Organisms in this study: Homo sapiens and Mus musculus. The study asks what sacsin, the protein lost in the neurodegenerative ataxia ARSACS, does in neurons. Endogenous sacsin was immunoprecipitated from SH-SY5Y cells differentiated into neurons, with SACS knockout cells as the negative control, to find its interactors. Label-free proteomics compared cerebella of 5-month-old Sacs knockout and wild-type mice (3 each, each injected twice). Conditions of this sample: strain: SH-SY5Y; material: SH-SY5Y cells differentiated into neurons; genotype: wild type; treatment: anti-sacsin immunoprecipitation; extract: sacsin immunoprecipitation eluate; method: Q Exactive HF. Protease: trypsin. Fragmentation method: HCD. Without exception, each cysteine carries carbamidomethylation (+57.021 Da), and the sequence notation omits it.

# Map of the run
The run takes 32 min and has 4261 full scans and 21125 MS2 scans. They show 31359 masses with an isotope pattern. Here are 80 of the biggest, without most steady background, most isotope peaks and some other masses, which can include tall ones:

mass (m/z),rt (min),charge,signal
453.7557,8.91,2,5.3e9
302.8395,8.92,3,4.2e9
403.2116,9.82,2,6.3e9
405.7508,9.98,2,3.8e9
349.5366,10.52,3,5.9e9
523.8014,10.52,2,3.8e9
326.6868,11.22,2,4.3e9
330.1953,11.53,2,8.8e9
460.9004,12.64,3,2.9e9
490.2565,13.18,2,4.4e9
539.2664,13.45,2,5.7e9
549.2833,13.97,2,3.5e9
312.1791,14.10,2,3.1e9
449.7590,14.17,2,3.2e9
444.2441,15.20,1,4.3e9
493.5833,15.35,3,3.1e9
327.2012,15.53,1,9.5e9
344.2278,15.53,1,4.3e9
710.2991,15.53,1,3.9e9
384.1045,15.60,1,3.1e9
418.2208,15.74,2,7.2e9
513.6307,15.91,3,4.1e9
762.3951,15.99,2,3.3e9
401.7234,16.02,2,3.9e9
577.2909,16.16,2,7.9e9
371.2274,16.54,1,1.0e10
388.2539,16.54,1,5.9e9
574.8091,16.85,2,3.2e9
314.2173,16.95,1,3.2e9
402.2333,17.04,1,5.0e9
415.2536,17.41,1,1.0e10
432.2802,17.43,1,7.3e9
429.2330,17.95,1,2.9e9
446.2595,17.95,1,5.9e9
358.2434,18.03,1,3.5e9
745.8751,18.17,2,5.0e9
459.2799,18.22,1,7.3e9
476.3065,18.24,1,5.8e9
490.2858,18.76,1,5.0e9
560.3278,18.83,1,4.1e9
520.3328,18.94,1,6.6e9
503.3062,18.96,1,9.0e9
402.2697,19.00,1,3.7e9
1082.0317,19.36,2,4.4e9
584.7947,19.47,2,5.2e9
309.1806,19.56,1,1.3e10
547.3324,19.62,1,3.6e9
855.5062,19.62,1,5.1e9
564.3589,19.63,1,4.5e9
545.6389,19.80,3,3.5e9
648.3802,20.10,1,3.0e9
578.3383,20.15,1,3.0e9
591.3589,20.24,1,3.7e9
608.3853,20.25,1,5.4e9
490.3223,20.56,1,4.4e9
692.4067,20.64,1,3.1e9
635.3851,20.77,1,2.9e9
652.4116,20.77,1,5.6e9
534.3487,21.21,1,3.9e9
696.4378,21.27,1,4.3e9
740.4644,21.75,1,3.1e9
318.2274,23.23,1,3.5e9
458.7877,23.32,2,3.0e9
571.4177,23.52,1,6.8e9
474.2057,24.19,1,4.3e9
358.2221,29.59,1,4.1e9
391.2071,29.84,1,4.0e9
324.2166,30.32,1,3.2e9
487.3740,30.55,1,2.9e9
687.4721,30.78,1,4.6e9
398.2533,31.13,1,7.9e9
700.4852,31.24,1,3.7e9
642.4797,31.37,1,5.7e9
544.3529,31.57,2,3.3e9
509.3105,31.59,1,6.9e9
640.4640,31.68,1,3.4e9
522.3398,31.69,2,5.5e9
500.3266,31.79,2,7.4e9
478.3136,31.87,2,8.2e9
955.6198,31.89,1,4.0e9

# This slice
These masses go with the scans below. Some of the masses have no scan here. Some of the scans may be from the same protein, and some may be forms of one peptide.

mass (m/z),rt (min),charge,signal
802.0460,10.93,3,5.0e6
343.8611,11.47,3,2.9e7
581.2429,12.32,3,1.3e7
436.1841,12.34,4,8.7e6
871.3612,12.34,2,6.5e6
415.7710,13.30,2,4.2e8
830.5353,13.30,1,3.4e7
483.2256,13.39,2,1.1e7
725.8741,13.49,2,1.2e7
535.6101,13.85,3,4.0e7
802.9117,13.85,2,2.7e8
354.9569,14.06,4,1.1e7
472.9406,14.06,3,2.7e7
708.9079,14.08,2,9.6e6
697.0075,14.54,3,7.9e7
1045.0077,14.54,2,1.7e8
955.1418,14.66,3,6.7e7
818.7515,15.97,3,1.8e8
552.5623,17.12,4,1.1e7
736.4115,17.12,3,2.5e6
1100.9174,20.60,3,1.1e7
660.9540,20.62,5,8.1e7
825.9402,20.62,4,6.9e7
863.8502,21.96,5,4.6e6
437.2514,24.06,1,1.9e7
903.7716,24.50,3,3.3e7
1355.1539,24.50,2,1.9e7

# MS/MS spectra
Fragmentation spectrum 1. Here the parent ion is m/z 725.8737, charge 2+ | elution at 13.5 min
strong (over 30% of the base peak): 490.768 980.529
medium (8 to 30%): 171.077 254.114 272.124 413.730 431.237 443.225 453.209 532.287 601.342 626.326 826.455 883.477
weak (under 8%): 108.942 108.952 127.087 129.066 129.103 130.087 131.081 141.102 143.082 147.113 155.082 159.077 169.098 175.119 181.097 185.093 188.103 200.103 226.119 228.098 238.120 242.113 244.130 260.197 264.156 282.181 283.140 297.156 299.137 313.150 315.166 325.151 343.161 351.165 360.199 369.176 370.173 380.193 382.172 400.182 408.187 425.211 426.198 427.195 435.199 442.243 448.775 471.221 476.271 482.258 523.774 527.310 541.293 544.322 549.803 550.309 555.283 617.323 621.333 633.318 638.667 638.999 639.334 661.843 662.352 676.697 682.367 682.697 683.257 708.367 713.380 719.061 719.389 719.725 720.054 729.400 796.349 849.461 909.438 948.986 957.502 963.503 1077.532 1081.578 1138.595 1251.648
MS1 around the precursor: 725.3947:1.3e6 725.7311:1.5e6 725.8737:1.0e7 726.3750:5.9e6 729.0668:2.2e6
Annotated peaks:
175.12,y1
360.20,y3
431.24,y4
544.32,y5
601.34,y6
729.40,y7
826.46,y8
413.73,y8^2
883.48,y9
442.24,y9^2
980.53,y10
490.77,y10^2
1081.58,y11
541.29,y11^2
1138.60,y12
661.84,y14^2
129.07,b2
313.15,b4
370.17,b5
471.22,b6
963.50,y10-17
482.26,y10-17^2
532.29,y11-18^2
453.21,b6-18
188.10,a3
443.23,a6
127.09,internal PG-28
131.08,internal GT-28
155.08,internal PG
159.08,internal GT
185.09,internal SP
226.12,internal PQ
242.11,internal GSP
283.14,internal GPQ
299.14,internal GSPG
343.16,internal SPGT
380.19,internal PGPQ
Putative peptide: AGSPGTPGPQGIAGQR
ID confidence: 98%
Could also be: none in contention
From: Collagen alpha-1(I) chain (Col1a1, P11087, Mus musculus)

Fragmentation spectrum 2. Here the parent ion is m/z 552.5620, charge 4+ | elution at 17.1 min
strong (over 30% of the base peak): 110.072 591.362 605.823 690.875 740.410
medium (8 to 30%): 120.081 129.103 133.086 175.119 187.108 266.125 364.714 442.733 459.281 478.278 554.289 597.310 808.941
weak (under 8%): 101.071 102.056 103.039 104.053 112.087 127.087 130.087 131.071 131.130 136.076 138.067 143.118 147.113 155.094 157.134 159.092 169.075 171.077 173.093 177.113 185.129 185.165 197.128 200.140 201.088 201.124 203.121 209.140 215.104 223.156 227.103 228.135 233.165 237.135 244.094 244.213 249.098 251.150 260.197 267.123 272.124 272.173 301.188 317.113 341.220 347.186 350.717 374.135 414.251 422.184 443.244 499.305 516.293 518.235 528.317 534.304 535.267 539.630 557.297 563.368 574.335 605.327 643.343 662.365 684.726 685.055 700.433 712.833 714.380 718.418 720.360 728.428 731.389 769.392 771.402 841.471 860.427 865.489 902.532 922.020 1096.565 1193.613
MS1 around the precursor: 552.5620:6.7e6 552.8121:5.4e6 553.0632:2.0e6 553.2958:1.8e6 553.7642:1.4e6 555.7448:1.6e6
Annotated peaks:
175.12,y1
422.18,y3
535.27,y4
731.39,y6
860.43,y7
557.30,y9^2
605.82,y10^2
662.37,y11^2
690.88,y12^2
740.41,y13^2
808.94,y14^2
539.63,y14^3
865.49,y15^2
922.02,y16^2
266.13,b2
478.28,b4
591.36,b5
728.43,b6
364.71,b6^2
414.25,b7^2
499.31,b9^2
1096.57,y9-17
1193.61,y10-17
597.31,y10-17^2
249.10,b2-17
347.19,b3-18
574.34,b5-17
563.37,a5
197.13,internal PV
200.14,internal QV-28
201.12,internal LS
209.14,internal HV-28
223.16,internal LH-28
227.10,internal EP
228.14,internal QV
237.14,internal HV
251.15,internal LH
341.22,internal QVL
101.07,Imm-Q
102.06,Imm-E
110.07,Imm-H
112.09,Imm-R-17
Putative peptide: HQVLLHVGLPPREPVLSCR
ID confidence: 99%
Could also be: none in contention
From: Ciliary neurotrophic factor receptor subunit alpha (CNTFR, P26992)

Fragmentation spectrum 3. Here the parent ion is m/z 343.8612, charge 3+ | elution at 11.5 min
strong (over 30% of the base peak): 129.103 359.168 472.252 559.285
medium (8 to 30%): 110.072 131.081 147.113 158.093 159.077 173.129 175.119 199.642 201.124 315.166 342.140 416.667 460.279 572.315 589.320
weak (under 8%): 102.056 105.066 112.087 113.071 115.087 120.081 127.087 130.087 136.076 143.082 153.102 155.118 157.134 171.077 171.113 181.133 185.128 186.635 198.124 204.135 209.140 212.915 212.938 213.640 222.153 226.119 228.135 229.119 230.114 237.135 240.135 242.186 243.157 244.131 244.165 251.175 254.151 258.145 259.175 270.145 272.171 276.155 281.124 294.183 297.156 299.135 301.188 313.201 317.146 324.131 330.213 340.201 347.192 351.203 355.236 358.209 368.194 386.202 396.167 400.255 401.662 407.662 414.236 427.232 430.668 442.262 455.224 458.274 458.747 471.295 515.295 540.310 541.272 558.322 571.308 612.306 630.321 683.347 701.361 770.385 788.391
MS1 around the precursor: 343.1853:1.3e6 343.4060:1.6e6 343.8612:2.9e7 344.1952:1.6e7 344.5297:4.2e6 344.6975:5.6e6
Annotated peaks:
175.12,y1
359.17,y3
472.25,y4
559.29,y5
630.32,y6
701.36,y7
788.39,y8
458.75,y9^2
242.19,b2
400.26,b4
471.30,b5
558.32,b6
158.09,y1-17
342.14,y3-17
455.22,y4-17
541.27,y5-18
612.31,y6-18
683.35,y7-18
770.39,y8-18
540.31,b6-18
230.11,internal SAA
317.15,internal SAAS
358.21,internal KSAA
112.09,Imm-R-17
Putative peptide: LKSAASLN(-17.03)SR
ID confidence: 75%
Could also be: none in contention
From: Serine protease 1 (PRSS1, P00760, Bos taurus), a common contaminant, if the peptide is right

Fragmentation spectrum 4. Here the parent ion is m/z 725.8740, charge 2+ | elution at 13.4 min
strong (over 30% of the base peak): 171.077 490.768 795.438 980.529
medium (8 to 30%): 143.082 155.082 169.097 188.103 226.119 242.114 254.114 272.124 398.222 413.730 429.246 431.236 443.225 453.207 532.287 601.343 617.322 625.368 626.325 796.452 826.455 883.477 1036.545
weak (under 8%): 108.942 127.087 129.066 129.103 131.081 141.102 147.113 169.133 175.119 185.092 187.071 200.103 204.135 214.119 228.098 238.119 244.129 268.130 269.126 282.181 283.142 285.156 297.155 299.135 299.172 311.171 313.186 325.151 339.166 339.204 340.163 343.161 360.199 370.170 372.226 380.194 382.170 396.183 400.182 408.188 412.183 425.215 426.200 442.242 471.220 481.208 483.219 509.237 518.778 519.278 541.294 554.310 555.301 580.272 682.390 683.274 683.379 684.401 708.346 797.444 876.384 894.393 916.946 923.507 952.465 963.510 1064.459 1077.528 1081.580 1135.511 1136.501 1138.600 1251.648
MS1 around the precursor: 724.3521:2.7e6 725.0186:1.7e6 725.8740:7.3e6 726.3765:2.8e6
Same precursor as scan 1 and at about the same time. Recurring here: scan 1's y8^2, y9, y9^2, y10, y10^2, y11, y11^2 and y12.
Annotated peaks:
175.12,y1
360.20,y3
431.24,y4
601.34,y6
826.46,y8
413.73,y8^2
883.48,y9
442.24,y9^2
980.53,y10
490.77,y10^2
1081.58,y11
541.29,y11^2
1138.60,y12
129.07,b2
370.17,b5
471.22,b6
963.51,y10-17
532.29,y11-18^2
453.21,b6-18
188.10,a3
443.23,a6
242.11,internal GSP
283.14,internal GPQ
299.14,internal GSPG
299.17,internal QGI
340.16,internal GPQG
343.16,internal SPGT
380.19,internal PGPQ
Putative peptide: AGSPGTPGPQGIAGQR
ID confidence: 98%
Could also be: none in contention
From: Collagen alpha-1(I) chain (Col1a1, P11087, Mus musculus)

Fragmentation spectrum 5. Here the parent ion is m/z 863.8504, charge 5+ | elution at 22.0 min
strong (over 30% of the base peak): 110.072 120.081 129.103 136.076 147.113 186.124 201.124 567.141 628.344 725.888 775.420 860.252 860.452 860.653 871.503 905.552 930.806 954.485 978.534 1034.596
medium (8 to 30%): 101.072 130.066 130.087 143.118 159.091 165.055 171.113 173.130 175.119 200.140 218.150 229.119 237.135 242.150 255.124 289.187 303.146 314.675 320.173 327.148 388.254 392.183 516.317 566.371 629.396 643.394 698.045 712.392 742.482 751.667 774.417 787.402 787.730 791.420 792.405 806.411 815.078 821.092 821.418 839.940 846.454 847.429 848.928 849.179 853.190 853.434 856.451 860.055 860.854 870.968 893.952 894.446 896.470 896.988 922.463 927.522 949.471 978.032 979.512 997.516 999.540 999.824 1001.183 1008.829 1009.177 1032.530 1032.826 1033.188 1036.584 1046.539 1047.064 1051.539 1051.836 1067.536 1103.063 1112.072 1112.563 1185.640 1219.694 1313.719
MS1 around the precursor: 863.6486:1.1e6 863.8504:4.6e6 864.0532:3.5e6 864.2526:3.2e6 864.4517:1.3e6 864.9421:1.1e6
Annotated peaks:
147.11,y1
218.15,y2
289.19,y3
388.25,y4
516.32,y5
629.40,y6
742.48,y7
905.55,y8
1034.60,y9
1219.69,y11
870.97,y16^2
927.52,y17^2
978.03,y18^2
1046.54,y19^2
698.05,y19^3
774.42,y22^3
922.46,y26^3
1001.18,y28^3
320.17,b2
643.39,b5
871.50,b7
1185.64,b9
1313.72,b10
725.89,b11^2
775.42,b12^2
839.94,b13^2
896.47,b14^2
997.52,b16^2
1112.07,b19^2
787.40,b20^3
821.09,b21^3
930.81,b24^3
954.49,b25^3
1008.83,b26^3
1032.53,b27^3
1051.54,b28^3
129.10,y1-18
130.09,y1-17
200.14,y2-18
201.12,y2-17
303.15,b2-17
1067.54,b18-18^2
1103.06,b19-18^2
860.06,p-18^5
860.25,p-17^5
143.12,internal VA-28
171.11,internal VA
186.12,internal GK
229.12,internal LD
237.14,internal HV
242.15,internal IQ
101.07,Imm-Q
110.07,Imm-H
136.08,Imm-Y
159.09,Imm-W
787.73,b20^3 M+1
860.45,p-17^5 M+1
860.65,p-17^5 M+2
860.85,p-17^5 M+3
978.53,y18^2 M+1
1112.56,b19^2 M+1
Putative peptide: YRPLILDQWQHVELSDGTAHTITDAYAGKEYIIQVAAK picked at isotope +1
ID confidence: 99%
Could also be: none in contention
From: Ciliary neurotrophic factor receptor subunit alpha (CNTFR, P26992)

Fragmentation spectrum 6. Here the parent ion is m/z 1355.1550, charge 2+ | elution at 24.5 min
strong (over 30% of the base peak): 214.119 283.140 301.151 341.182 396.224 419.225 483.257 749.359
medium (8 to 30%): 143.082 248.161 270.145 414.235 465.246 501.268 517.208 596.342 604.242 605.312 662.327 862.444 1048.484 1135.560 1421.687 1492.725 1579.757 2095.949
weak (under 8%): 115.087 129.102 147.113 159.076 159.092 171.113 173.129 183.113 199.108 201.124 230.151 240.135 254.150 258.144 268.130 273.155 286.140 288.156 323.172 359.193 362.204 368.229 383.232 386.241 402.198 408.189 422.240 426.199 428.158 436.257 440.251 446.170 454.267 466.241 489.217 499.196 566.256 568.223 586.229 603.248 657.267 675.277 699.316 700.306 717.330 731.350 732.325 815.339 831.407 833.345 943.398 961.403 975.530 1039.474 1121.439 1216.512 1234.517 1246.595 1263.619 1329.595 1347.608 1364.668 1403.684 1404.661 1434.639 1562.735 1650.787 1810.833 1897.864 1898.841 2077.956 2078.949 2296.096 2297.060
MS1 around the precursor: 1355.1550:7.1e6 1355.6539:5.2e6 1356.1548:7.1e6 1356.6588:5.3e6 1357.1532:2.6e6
Annotated peaks:
147.11,y1
248.16,y2
362.20,y3
419.23,y4
662.33,y6
749.36,y7
862.44,y8
975.53,y9
1135.56,y10
1263.62,y11
1364.67,y12
1421.69,y13
1492.73,y14
1579.76,y15
1650.79,y16
1810.83,y17
1897.86,y18
2095.95,y20
1048.48,y20^2
143.08,b1
214.12,b2
301.15,b3
414.24,b4
501.27,b5
129.10,y1-18
230.15,y2-18
402.20,y4-17
731.35,y7-18
1246.60,y11-17
1403.68,y13-18
1404.66,y13-17
1562.74,y15-17
2077.96,y20-18
2078.95,y20-17
1039.47,y20-18^2
283.14,b3-18
396.22,b4-18
483.26,b5-18
596.34,b6-18
115.09,a1
273.16,a3
386.24,a4
159.08,internal AS
171.11,internal PT-28
173.13,internal SI-28
183.11,internal SI-18
199.11,internal PT
201.12,internal SI
240.14,internal ISG-18
258.14,internal ISG
268.13,internal PTS-18
270.15,internal SIS-18
286.14,internal PTS
288.16,internal SIS
359.19,internal ASIS
446.17,internal PTSC
517.21,internal PTSCA
604.24,internal PTSCAS
159.09,Imm-W
Putative peptide: (+43.01)-VASISLPTSCASAGTQCLISGWGNTK
ID confidence: 90%
Could also be: none in contention
From: Serine protease 1 (PRSS1, P00760, Bos taurus), a common contaminant

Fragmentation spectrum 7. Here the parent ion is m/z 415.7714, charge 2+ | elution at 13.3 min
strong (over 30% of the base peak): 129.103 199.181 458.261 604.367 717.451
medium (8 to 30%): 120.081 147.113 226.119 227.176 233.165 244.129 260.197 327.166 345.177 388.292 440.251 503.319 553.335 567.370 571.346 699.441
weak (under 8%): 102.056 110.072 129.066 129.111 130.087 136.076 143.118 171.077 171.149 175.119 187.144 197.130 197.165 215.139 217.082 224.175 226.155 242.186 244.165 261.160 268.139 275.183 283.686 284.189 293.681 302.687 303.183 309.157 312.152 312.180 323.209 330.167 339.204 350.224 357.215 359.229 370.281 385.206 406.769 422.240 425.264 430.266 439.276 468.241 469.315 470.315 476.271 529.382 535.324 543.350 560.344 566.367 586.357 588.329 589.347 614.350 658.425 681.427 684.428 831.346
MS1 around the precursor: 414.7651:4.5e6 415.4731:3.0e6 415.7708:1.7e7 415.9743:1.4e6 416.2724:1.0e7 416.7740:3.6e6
Annotated peaks:
147.11,y1
260.20,y2
388.29,y3
503.32,y4
604.37,y5
302.69,y5^2
717.45,y6
359.23,y6^2
227.18,b2
571.35,b5
684.43,b6
129.10,y1-18
130.09,y1-17
242.19,y2-18
370.28,y3-18
586.36,y5-18
293.68,y5-18^2
699.44,y6-18
350.22,y6-18^2
553.34,b5-18
199.18,a2
543.35,a5
406.77,p-18^2
187.14,internal LT-28
197.13,internal LT-18
215.14,internal LT
217.08,internal TD
244.13,internal DK
327.17,internal TDK-18
330.17,internal LTD
345.18,internal TDK
357.22,internal DKL
458.26,internal LTDK
Putative peptide: ILTDKLK
ID confidence: 99%
Could also be: none in contention
From: Isoform 2 of Tropomyosin alpha-3 chain (TPM3, P06753-2) (or a close relative)

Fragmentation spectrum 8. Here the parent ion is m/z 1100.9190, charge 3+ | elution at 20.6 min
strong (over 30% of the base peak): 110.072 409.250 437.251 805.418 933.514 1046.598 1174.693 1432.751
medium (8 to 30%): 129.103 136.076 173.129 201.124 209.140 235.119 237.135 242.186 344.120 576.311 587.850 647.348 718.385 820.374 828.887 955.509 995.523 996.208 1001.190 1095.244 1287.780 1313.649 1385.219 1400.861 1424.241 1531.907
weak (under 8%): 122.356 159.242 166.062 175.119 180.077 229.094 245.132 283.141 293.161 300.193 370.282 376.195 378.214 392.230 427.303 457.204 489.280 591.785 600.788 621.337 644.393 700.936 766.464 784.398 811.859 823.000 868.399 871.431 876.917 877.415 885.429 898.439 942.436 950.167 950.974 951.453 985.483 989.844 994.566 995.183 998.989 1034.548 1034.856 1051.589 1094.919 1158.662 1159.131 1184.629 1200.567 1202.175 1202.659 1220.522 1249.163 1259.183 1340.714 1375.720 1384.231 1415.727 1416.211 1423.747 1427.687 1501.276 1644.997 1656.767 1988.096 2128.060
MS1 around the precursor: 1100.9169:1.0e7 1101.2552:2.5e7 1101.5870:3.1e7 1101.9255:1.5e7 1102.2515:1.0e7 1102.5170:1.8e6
Annotated peaks:
175.12,y1
376.20,y3
489.28,y4
576.31,y5
647.35,y6
718.39,y7
805.42,y8
933.51,y9
1046.60,y10
1174.69,y11
587.85,y11^2
1287.78,y12
644.39,y12^2
1400.86,y13
700.94,y13^2
1531.91,y14
766.46,y14^2
1645.00,y15
823.00,y15^2
1988.10,y18
994.57,y18^2
1259.18,y23^2
1340.71,y24^2
1384.23,y25^2
1432.75,y26^2
1501.28,y27^2
1001.19,y27^3
201.12,b2
300.19,b3
437.25,b4
621.34,b6
784.40,b7
898.44,b8
985.48,b9
1200.57,b11
600.79,b11^2
1313.65,b12
1427.69,b13
1656.77,b15
828.89,b15^2
885.43,b16^2
1184.63,b21^2
1375.72,y25-17^2
1423.75,y26-18^2
1424.24,y26-17^2
591.79,b11-18^2
820.37,b15-17^2
876.92,b16-17^2
942.44,b17-17^2
998.99,b18-17^2
173.13,a2
1094.92,p-18^3
1095.24,p-17^3
209.14,internal VH-28
229.09,internal NN
235.12,internal HP
237.14,internal VH
242.19,internal IK
245.13,internal IM
344.12,internal NND
370.28,internal KLK
457.20,internal LNND
110.07,Imm-H
136.08,Imm-Y
877.42,b16-17^2 M+1
Putative peptide: SIVHPSYNSNTLNNDIMLIKLKSAASLNSR
ID confidence: 99%
Could also be: none in contention
From: Serine protease 1 (PRSS1, P00760, Bos taurus), a common contaminant

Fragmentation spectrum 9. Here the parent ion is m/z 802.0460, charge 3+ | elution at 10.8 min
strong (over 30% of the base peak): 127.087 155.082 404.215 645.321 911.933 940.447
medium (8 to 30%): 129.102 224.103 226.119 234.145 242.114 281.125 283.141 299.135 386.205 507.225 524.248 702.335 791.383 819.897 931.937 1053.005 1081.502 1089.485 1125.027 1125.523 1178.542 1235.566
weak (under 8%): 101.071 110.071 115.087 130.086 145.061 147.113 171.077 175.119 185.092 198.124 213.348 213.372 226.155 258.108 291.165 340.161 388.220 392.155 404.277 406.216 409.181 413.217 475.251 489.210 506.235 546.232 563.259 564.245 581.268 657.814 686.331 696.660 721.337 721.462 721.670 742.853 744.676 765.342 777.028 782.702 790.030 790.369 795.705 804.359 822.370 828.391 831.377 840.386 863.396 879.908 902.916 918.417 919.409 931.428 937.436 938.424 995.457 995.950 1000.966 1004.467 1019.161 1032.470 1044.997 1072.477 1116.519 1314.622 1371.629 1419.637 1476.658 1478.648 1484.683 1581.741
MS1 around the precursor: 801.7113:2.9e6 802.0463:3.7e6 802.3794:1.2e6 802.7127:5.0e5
Annotated peaks:
147.11,y1
1125.52,y25^2
155.08,b2
242.11,b3
299.14,b4
524.25,b6
581.27,b7
765.34,b9
822.37,b10
919.41,b11
931.43,b21^2
995.46,b23^2
1072.48,b25^2
129.10,y1-18
130.09,y1-17
831.38,y9-17
1314.62,y14-17
657.81,y14-17^2
1371.63,y15-17
931.94,y21-18^2
1045.00,y23-17^2
1116.52,y25-18^2
224.10,b3-18
281.13,b4-18
506.24,b6-18
507.23,b6-17
563.26,b7-18
564.25,b7-17
804.36,b10-18
127.09,a2
226.12,internal PGA
283.14,internal GPQ
340.16,internal GPQG
101.07,Imm-Q
Putative peptide: GPSGPQGPSGPPGPKGNSGEPGAPGNK and a sodium ion in place of a proton (+21.982 Da), position not fixed by the fragments
ID confidence: 40%
Could also be: none in contention
From: Collagen alpha-1(I) chain (Col1a1, P11087, Mus musculus), if the peptide is right

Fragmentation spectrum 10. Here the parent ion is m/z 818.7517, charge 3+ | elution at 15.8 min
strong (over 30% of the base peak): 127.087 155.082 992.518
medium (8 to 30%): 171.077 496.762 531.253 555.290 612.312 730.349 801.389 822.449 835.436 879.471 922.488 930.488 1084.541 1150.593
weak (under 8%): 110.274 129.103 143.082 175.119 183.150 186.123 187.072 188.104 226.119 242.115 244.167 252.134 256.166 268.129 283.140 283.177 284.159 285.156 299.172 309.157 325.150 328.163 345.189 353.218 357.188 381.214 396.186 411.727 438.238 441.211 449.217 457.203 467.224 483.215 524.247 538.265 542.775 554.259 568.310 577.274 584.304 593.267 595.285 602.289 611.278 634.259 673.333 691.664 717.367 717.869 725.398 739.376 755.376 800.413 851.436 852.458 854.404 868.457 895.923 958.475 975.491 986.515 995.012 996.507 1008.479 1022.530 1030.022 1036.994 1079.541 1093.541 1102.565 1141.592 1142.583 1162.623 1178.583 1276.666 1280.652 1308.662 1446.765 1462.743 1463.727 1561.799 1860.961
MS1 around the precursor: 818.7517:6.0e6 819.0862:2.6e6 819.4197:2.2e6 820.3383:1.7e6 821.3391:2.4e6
Annotated peaks:
175.12,y1
345.19,y3
555.29,y5
612.31,y6
725.40,y7
822.45,y8
411.73,y8^2
879.47,y9
992.52,y10
496.76,y10^2
1162.62,y12
1276.67,y13
1446.77,y15
1561.80,y16
922.49,y19^2
1150.59,y25^2
155.08,b2
252.13,b3
309.16,b4
396.19,b5
467.22,b6
524.25,b7
611.28,b8
1008.48,b12
1178.58,b14
1462.74,b17
328.16,y3-17
441.21,y4-17
538.27,y5-17
595.29,y6-17
975.49,y10-17
1093.54,y24-17^2
1141.59,y25-18^2
449.22,b6-18
593.27,b8-18
127.09,a2
143.08,internal P(+15.99)G-28
171.08,internal P(+15.99)G
186.12,internal GK
242.12,internal PGS
268.13,internal P(+15.99)GP
283.18,internal PGK
284.16,internal GLP(+15.99)
285.16,internal GLN
325.15,internal GPP(+15.99)G
381.21,internal LP(+15.99)GP
438.24,internal P(+15.99)GPIG
457.20,internal PGSAGS
568.31,internal PGKDGL
Putative peptide: GPPGSAGSPGKDGLNGLP(+15.99)GPIGPP(+15.99)GP(+15.99)R
ID confidence: 75%
Could also be: none in contention
From: Collagen alpha-1(I) chain (Col1a1, P11087, Mus musculus), if the peptide is right

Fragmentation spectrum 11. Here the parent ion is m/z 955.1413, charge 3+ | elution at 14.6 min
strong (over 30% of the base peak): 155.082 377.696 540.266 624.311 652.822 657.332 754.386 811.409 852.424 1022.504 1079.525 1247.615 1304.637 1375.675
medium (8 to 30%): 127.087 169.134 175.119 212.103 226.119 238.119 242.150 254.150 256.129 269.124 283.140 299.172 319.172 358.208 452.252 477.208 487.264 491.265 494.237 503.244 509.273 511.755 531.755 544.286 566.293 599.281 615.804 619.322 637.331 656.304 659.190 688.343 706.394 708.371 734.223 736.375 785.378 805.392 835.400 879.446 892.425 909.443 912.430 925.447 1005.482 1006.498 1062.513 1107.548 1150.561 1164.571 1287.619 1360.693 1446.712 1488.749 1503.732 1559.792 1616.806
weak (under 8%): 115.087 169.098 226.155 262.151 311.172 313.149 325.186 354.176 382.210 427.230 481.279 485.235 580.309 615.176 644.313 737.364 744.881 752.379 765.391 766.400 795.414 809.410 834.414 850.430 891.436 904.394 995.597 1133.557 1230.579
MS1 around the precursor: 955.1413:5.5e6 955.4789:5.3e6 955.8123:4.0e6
Annotated peaks:
175.12,y1
657.33,y7
754.39,y8
377.70,y8^2
811.41,y9
1164.57,y13
925.45,y21^2
311.17,b3
619.32,b7
850.43,b20^2
736.38,y8-18
737.36,y8-17
891.44,y10-17
544.29,b6-18
Putative peptide: (+43.01)-GLPGPPGAVGPAGKDGEAGAQGAPGPAGPAGER
ID confidence: 40%
Could also be: none in contention
From: Collagen alpha-1(I) chain (Col1a1, P11087, Mus musculus), if the peptide is right

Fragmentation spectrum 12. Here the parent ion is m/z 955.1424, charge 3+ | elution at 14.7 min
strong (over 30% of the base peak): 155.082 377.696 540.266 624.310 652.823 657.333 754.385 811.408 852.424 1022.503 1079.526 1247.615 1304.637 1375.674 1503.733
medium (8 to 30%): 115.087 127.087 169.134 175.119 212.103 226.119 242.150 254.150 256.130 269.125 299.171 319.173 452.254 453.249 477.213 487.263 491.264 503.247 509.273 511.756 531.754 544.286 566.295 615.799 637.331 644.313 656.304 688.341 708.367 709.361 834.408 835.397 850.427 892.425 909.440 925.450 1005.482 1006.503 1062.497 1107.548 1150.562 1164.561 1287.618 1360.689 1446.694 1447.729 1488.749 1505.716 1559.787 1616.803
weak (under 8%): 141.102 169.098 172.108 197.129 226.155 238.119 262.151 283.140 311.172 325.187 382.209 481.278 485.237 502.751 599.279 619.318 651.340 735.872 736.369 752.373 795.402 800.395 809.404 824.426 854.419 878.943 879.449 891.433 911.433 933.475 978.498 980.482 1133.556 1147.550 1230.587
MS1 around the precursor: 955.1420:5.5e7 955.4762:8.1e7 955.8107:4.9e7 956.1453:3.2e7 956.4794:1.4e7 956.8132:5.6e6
Annotated peaks:
175.12,y1
657.33,y7
754.39,y8
377.70,y8^2
811.41,y9
925.45,y21^2
311.17,b3
619.32,b7
850.43,b20^2
736.37,y8-18
891.43,y10-17
1147.55,y13-17
544.29,b6-18
Putative peptide: (+43.01)-GLPGPPGAVGPAGKDGEAGAQGAPGPAGPAGER
ID confidence: 35%
Could also be: none in contention
From: Collagen alpha-1(I) chain (Col1a1, P11087, Mus musculus), if the peptide is right

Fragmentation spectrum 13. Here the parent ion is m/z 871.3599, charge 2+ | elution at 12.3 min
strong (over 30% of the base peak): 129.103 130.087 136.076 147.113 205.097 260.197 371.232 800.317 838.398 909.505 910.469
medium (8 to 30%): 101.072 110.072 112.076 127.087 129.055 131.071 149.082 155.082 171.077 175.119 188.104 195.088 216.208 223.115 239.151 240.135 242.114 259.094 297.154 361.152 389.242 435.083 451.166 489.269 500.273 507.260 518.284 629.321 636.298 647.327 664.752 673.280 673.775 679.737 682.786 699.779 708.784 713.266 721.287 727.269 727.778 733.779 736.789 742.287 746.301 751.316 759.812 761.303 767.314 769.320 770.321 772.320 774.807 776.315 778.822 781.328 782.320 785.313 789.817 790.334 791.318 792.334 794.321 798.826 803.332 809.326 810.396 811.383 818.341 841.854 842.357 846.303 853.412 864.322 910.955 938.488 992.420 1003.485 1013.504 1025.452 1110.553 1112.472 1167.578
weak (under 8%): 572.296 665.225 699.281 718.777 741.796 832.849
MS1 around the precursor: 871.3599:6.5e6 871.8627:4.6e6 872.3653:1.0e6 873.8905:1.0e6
Annotated peaks:
147.11,y1
260.20,y2
389.24,y3
518.28,y4
647.33,y5
810.40,y6
938.49,y7
507.26,b4
129.10,y1-18
130.09,y1-17
371.23,y3-18
500.27,y4-18
629.32,y5-18
673.28,y10-18^2
673.78,y10-17^2
781.33,y12-17^2
361.15,b3-18
101.07,Imm-Q
136.08,Imm-Y
Putative peptide: YSQKEDKYEEEIK plus an iron(III) ion in place of three protons (+52.911 Da), site not determined
ID confidence: 90%
Could also be: none in contention
From: Isoform 2 of Tropomyosin alpha-3 chain (TPM3, P06753-2) (or a close relative)

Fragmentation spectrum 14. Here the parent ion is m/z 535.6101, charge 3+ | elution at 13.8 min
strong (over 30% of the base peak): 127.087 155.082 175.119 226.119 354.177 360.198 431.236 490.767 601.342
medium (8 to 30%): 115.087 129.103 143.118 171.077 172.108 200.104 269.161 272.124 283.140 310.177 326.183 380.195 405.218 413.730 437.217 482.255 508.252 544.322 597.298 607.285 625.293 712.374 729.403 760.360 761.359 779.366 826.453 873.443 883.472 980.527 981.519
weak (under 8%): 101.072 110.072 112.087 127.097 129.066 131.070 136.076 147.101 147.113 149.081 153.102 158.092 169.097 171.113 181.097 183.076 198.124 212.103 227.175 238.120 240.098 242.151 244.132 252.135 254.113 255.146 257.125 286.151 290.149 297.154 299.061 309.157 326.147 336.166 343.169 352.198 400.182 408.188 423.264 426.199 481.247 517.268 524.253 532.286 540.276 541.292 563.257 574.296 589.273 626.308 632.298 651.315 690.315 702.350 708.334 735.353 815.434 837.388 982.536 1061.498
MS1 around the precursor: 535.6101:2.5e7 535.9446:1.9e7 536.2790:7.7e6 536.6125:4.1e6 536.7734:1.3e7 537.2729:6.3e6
Compared with scan 4, the neutral mass is about 154.08 Da heavier. Recurring here: scan 4's y4, y6, y8, y8^2, y9, y10, y10^2 and y11^2. Moved by the same mass: scan 4's b2 to 283.14 (b4 here), b6 to 625.29 (b8 here).
Annotated peaks:
175.12,y1
360.20,y3
431.24,y4
544.32,y5
601.34,y6
729.40,y7
826.45,y8
413.73,y8^2
883.47,y9
980.53,y10
490.77,y10^2
541.29,y11^2
155.08,b2
226.12,b3
283.14,b4
625.29,b8
779.37,b10
1061.50,b13
158.09,y1-17
286.15,y2-17
343.17,y3-17
712.37,y7-17
405.22,y8-17^2
482.26,y10-17^2
532.29,y11-18^2
607.29,b8-18
761.36,b10-18
127.09,a2
198.12,a3
255.15,a4
597.30,a8
129.07,internal AG
143.12,internal GI-28
169.10,internal PA
171.11,internal GI
242.15,internal GIA
252.14,internal PGP
257.13,internal AGQ
380.20,internal PGPQ
437.22,internal PGPQG
101.07,Imm-Q
112.09,Imm-R-17
Putative peptide: GPAGSPGTPGPQGIAGQR
ID confidence: 99%
Could also be: none in contention
From: Collagen alpha-1(I) chain (Col1a1, P11087, Mus musculus)

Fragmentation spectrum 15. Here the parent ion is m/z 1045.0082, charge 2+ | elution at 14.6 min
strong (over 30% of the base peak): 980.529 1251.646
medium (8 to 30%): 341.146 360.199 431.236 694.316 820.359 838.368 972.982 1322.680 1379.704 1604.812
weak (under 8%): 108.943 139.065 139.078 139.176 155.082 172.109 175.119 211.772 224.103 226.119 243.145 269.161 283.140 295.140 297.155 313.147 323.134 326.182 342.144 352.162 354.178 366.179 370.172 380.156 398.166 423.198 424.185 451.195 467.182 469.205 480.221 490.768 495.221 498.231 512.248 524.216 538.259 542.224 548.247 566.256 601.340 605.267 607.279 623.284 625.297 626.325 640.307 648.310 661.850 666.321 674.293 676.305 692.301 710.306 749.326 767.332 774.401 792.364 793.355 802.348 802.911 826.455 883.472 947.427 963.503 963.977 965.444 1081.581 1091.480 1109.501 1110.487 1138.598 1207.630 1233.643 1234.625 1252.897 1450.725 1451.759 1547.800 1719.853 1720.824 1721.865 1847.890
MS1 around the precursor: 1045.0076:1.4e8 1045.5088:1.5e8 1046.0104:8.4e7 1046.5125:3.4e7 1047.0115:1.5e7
Compared with scan 14, this peptide measures about 484.19 Da heavier. Shared peaks include that scan's y1, y3, y4, y6, y8, y9 and y10. Shifted by that mass: scan 14's b3 to 710.31 (b9 here), b4 to 767.33 (b10 here).
Annotated peaks:
175.12,y1
360.20,y3
431.24,y4
601.34,y6
826.46,y8
883.47,y9
980.53,y10
1081.58,y11
1138.60,y12
1322.68,y14
661.85,y14^2
1379.70,y15
1450.73,y16
1547.80,y17
774.40,y17^2
1604.81,y18
802.91,y18^2
1719.85,y19
1847.89,y21
972.98,y22^2
370.17,b5
542.22,b7
710.31,b9
767.33,b10
963.50,y10-17
963.98,y22-18^2
224.10,b3-18
352.16,b5-18
467.18,b6-18
524.22,b7-18
692.30,b9-18
749.33,b10-18
1091.48,b14-18
155.08,internal PG
226.12,internal PQ
283.14,internal GPQ
341.15,internal PGAD
398.17,internal PGADG
495.22,internal PGADGP
Putative peptide: GSPGADGPAGSPGTPGPQGIAGQR
ID confidence: 98%
Could also be: none in contention
From: Collagen alpha-1(I) chain (Col1a1, P11087, Mus musculus)

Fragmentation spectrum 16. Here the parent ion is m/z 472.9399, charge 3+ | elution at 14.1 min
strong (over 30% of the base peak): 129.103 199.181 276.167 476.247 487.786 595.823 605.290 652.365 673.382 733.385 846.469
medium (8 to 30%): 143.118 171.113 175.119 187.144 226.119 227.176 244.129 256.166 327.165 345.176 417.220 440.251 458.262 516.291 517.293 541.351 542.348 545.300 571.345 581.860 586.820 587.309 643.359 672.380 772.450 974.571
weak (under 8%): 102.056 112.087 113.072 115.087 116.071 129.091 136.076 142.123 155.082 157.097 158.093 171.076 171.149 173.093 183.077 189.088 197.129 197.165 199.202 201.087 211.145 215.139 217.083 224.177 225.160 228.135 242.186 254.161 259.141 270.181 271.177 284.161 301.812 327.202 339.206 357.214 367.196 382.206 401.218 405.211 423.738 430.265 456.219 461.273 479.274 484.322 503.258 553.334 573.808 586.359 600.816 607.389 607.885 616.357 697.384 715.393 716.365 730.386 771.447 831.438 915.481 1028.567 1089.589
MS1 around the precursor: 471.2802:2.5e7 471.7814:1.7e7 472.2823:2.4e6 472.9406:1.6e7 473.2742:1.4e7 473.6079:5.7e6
Relative to scan 7, the neutral mass is about 586.27 Da heavier. The peaks in common include scan 7's b2 and b5. Shifted by that mass, divided by the ion's charge: that scan's y1 to 733.39 (y6 here), y2 to 846.47 (y7 here), y3 to 974.57 (y8 here), y4 to 1089.59 (y9 here), y5^2 to 595.82 (y10^2 here).
Annotated peaks:
175.12,y1
276.17,y2
405.21,y3
476.25,y4
605.29,y5
733.39,y6
367.20,y6^2
846.47,y7
423.74,y7^2
974.57,y8
487.79,y8^2
1089.59,y9
545.30,y9^2
595.82,y10^2
652.37,y11^2
227.18,b2
571.35,b5
158.09,y1-17
259.14,y2-17
716.37,y6-17
479.27,y8-17^2
586.82,y10-18^2
587.31,y10-17^2
643.36,y11-18^2
553.33,b5-18
199.18,a2
173.09,internal EA-28
183.08,internal EA-18
187.14,internal LT-28
189.09,internal TD-28
197.13,internal LT-18
201.09,internal EA
215.14,internal LT
217.08,internal TD
242.19,internal KL
244.13,internal DK
327.17,internal TDK-18
345.18,internal TDK
357.21,internal DKL
458.26,internal LTDK
102.06,Imm-E
112.09,Imm-R-17
Putative peptide: ILTDKLKEAETR
ID confidence: 99%
Could also be: none in contention
From: Isoform 2 of Tropomyosin alpha-3 chain (TPM3, P06753-2) (or a close relative)

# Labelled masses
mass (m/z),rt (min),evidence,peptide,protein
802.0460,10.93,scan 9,GPSGPQGPSGPPGPKGNSGEPGAPGNK with a sodium ion in place of a proton (+21.982 Da) (unlocalised) (only a guess),"Col1a1, if the peptide is right"
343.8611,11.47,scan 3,LKSAASLN(-17.03)SR (uncertain),"PRSS1 of Bos taurus, a contaminant, if the peptide is right"
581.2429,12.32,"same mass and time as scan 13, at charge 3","YSQKEDKYEEEIK plus an iron(III) ion in place of three protons (+52.911 Da), site not determined",TPM3 (or a close relative)
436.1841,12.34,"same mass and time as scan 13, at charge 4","YSQKEDKYEEEIK plus an iron(III) ion in place of three protons (+52.911 Da), site not determined",TPM3 (or a close relative)
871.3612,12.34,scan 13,YSQKEDKYEEEIK with an iron(III) ion in place of three protons (+52.911 Da); the site is not settled,TPM3 (or a close relative)
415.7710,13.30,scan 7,ILTDKLK,TPM3 (or a close relative)
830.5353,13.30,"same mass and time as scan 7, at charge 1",ILTDKLK,TPM3 (or a close relative)
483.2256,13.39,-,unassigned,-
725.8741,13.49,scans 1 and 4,AGSPGTPGPQGIAGQR,Col1a1
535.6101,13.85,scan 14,GPAGSPGTPGPQGIAGQR,Col1a1
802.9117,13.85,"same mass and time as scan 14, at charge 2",GPAGSPGTPGPQGIAGQR,Col1a1
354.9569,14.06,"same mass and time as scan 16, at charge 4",ILTDKLKEAETR,TPM3 (or a close relative)
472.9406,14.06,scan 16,ILTDKLKEAETR,TPM3 (or a close relative)
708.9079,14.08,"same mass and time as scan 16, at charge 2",ILTDKLKEAETR,TPM3 (or a close relative)
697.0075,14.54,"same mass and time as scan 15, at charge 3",GSPGADGPAGSPGTPGPQGIAGQR,Col1a1
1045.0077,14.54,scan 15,GSPGADGPAGSPGTPGPQGIAGQR,Col1a1
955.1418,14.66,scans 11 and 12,(+43.01)-GLPGPPGAVGPAGKDGEAGAQGAPGPAGPAGER (only a guess),"Col1a1, if the peptide is right"
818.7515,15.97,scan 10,GPPGSAGSPGKDGLNGLP(+15.99)GPIGPP(+15.99)GP(+15.99)R (uncertain),"Col1a1, if the peptide is right"
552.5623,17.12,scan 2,HQVLLHVGLPPREPVLSCR,CNTFR
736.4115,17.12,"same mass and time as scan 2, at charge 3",HQVLLHVGLPPREPVLSCR,CNTFR
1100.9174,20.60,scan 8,SIVHPSYNSNTLNNDIMLIKLKSAASLNSR,"PRSS1 of Bos taurus, a contaminant"
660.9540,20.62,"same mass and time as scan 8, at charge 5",SIVHPSYNSNTLNNDIMLIKLKSAASLNSR,"PRSS1 of Bos taurus, a contaminant"
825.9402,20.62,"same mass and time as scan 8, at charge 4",SIVHPSYNSNTLNNDIMLIKLKSAASLNSR,"PRSS1 of Bos taurus, a contaminant"
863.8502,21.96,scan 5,YRPLILDQWQHVELSDGTAHTITDAYAGKEYIIQVAAK picked at isotope +1,CNTFR
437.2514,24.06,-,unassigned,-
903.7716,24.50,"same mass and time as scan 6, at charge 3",(+43.01)-VASISLPTSCASAGTQCLISGWGNTK,"PRSS1 of Bos taurus, a contaminant"
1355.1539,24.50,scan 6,(+43.01)-VASISLPTSCASAGTQCLISGWGNTK,"PRSS1 of Bos taurus, a contaminant"

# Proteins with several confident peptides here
- Scans 1, 4, 14 and 15: 3 peptides of Collagen alpha-1(I) chain (Col1a1, P11087, Mus musculus). These scans cover residues 924-947 of its 1453 residues. Scans 9, 10, 11 and 12 may belong here too.
- Scans 2 and 5: 2 peptides of Ciliary neurotrophic factor receptor subunit alpha (CNTFR, P26992). These scans cover residues 99-117 and 246-283 of its 372 residues.
- Scans 6 and 8: 2 peptides of Serine protease 1 (PRSS1, P00760, Bos taurus), a common contaminant. These scans cover residues 93-148 of its 246 residues. Scan 3 may belong here too.
- Scans 7, 13 and 16: 3 peptides of Isoform 2 of Tropomyosin alpha-3 chain (TPM3, P06753-2). These scans cover residues 178-202 of its 248 residues. Each could also come from a close relative.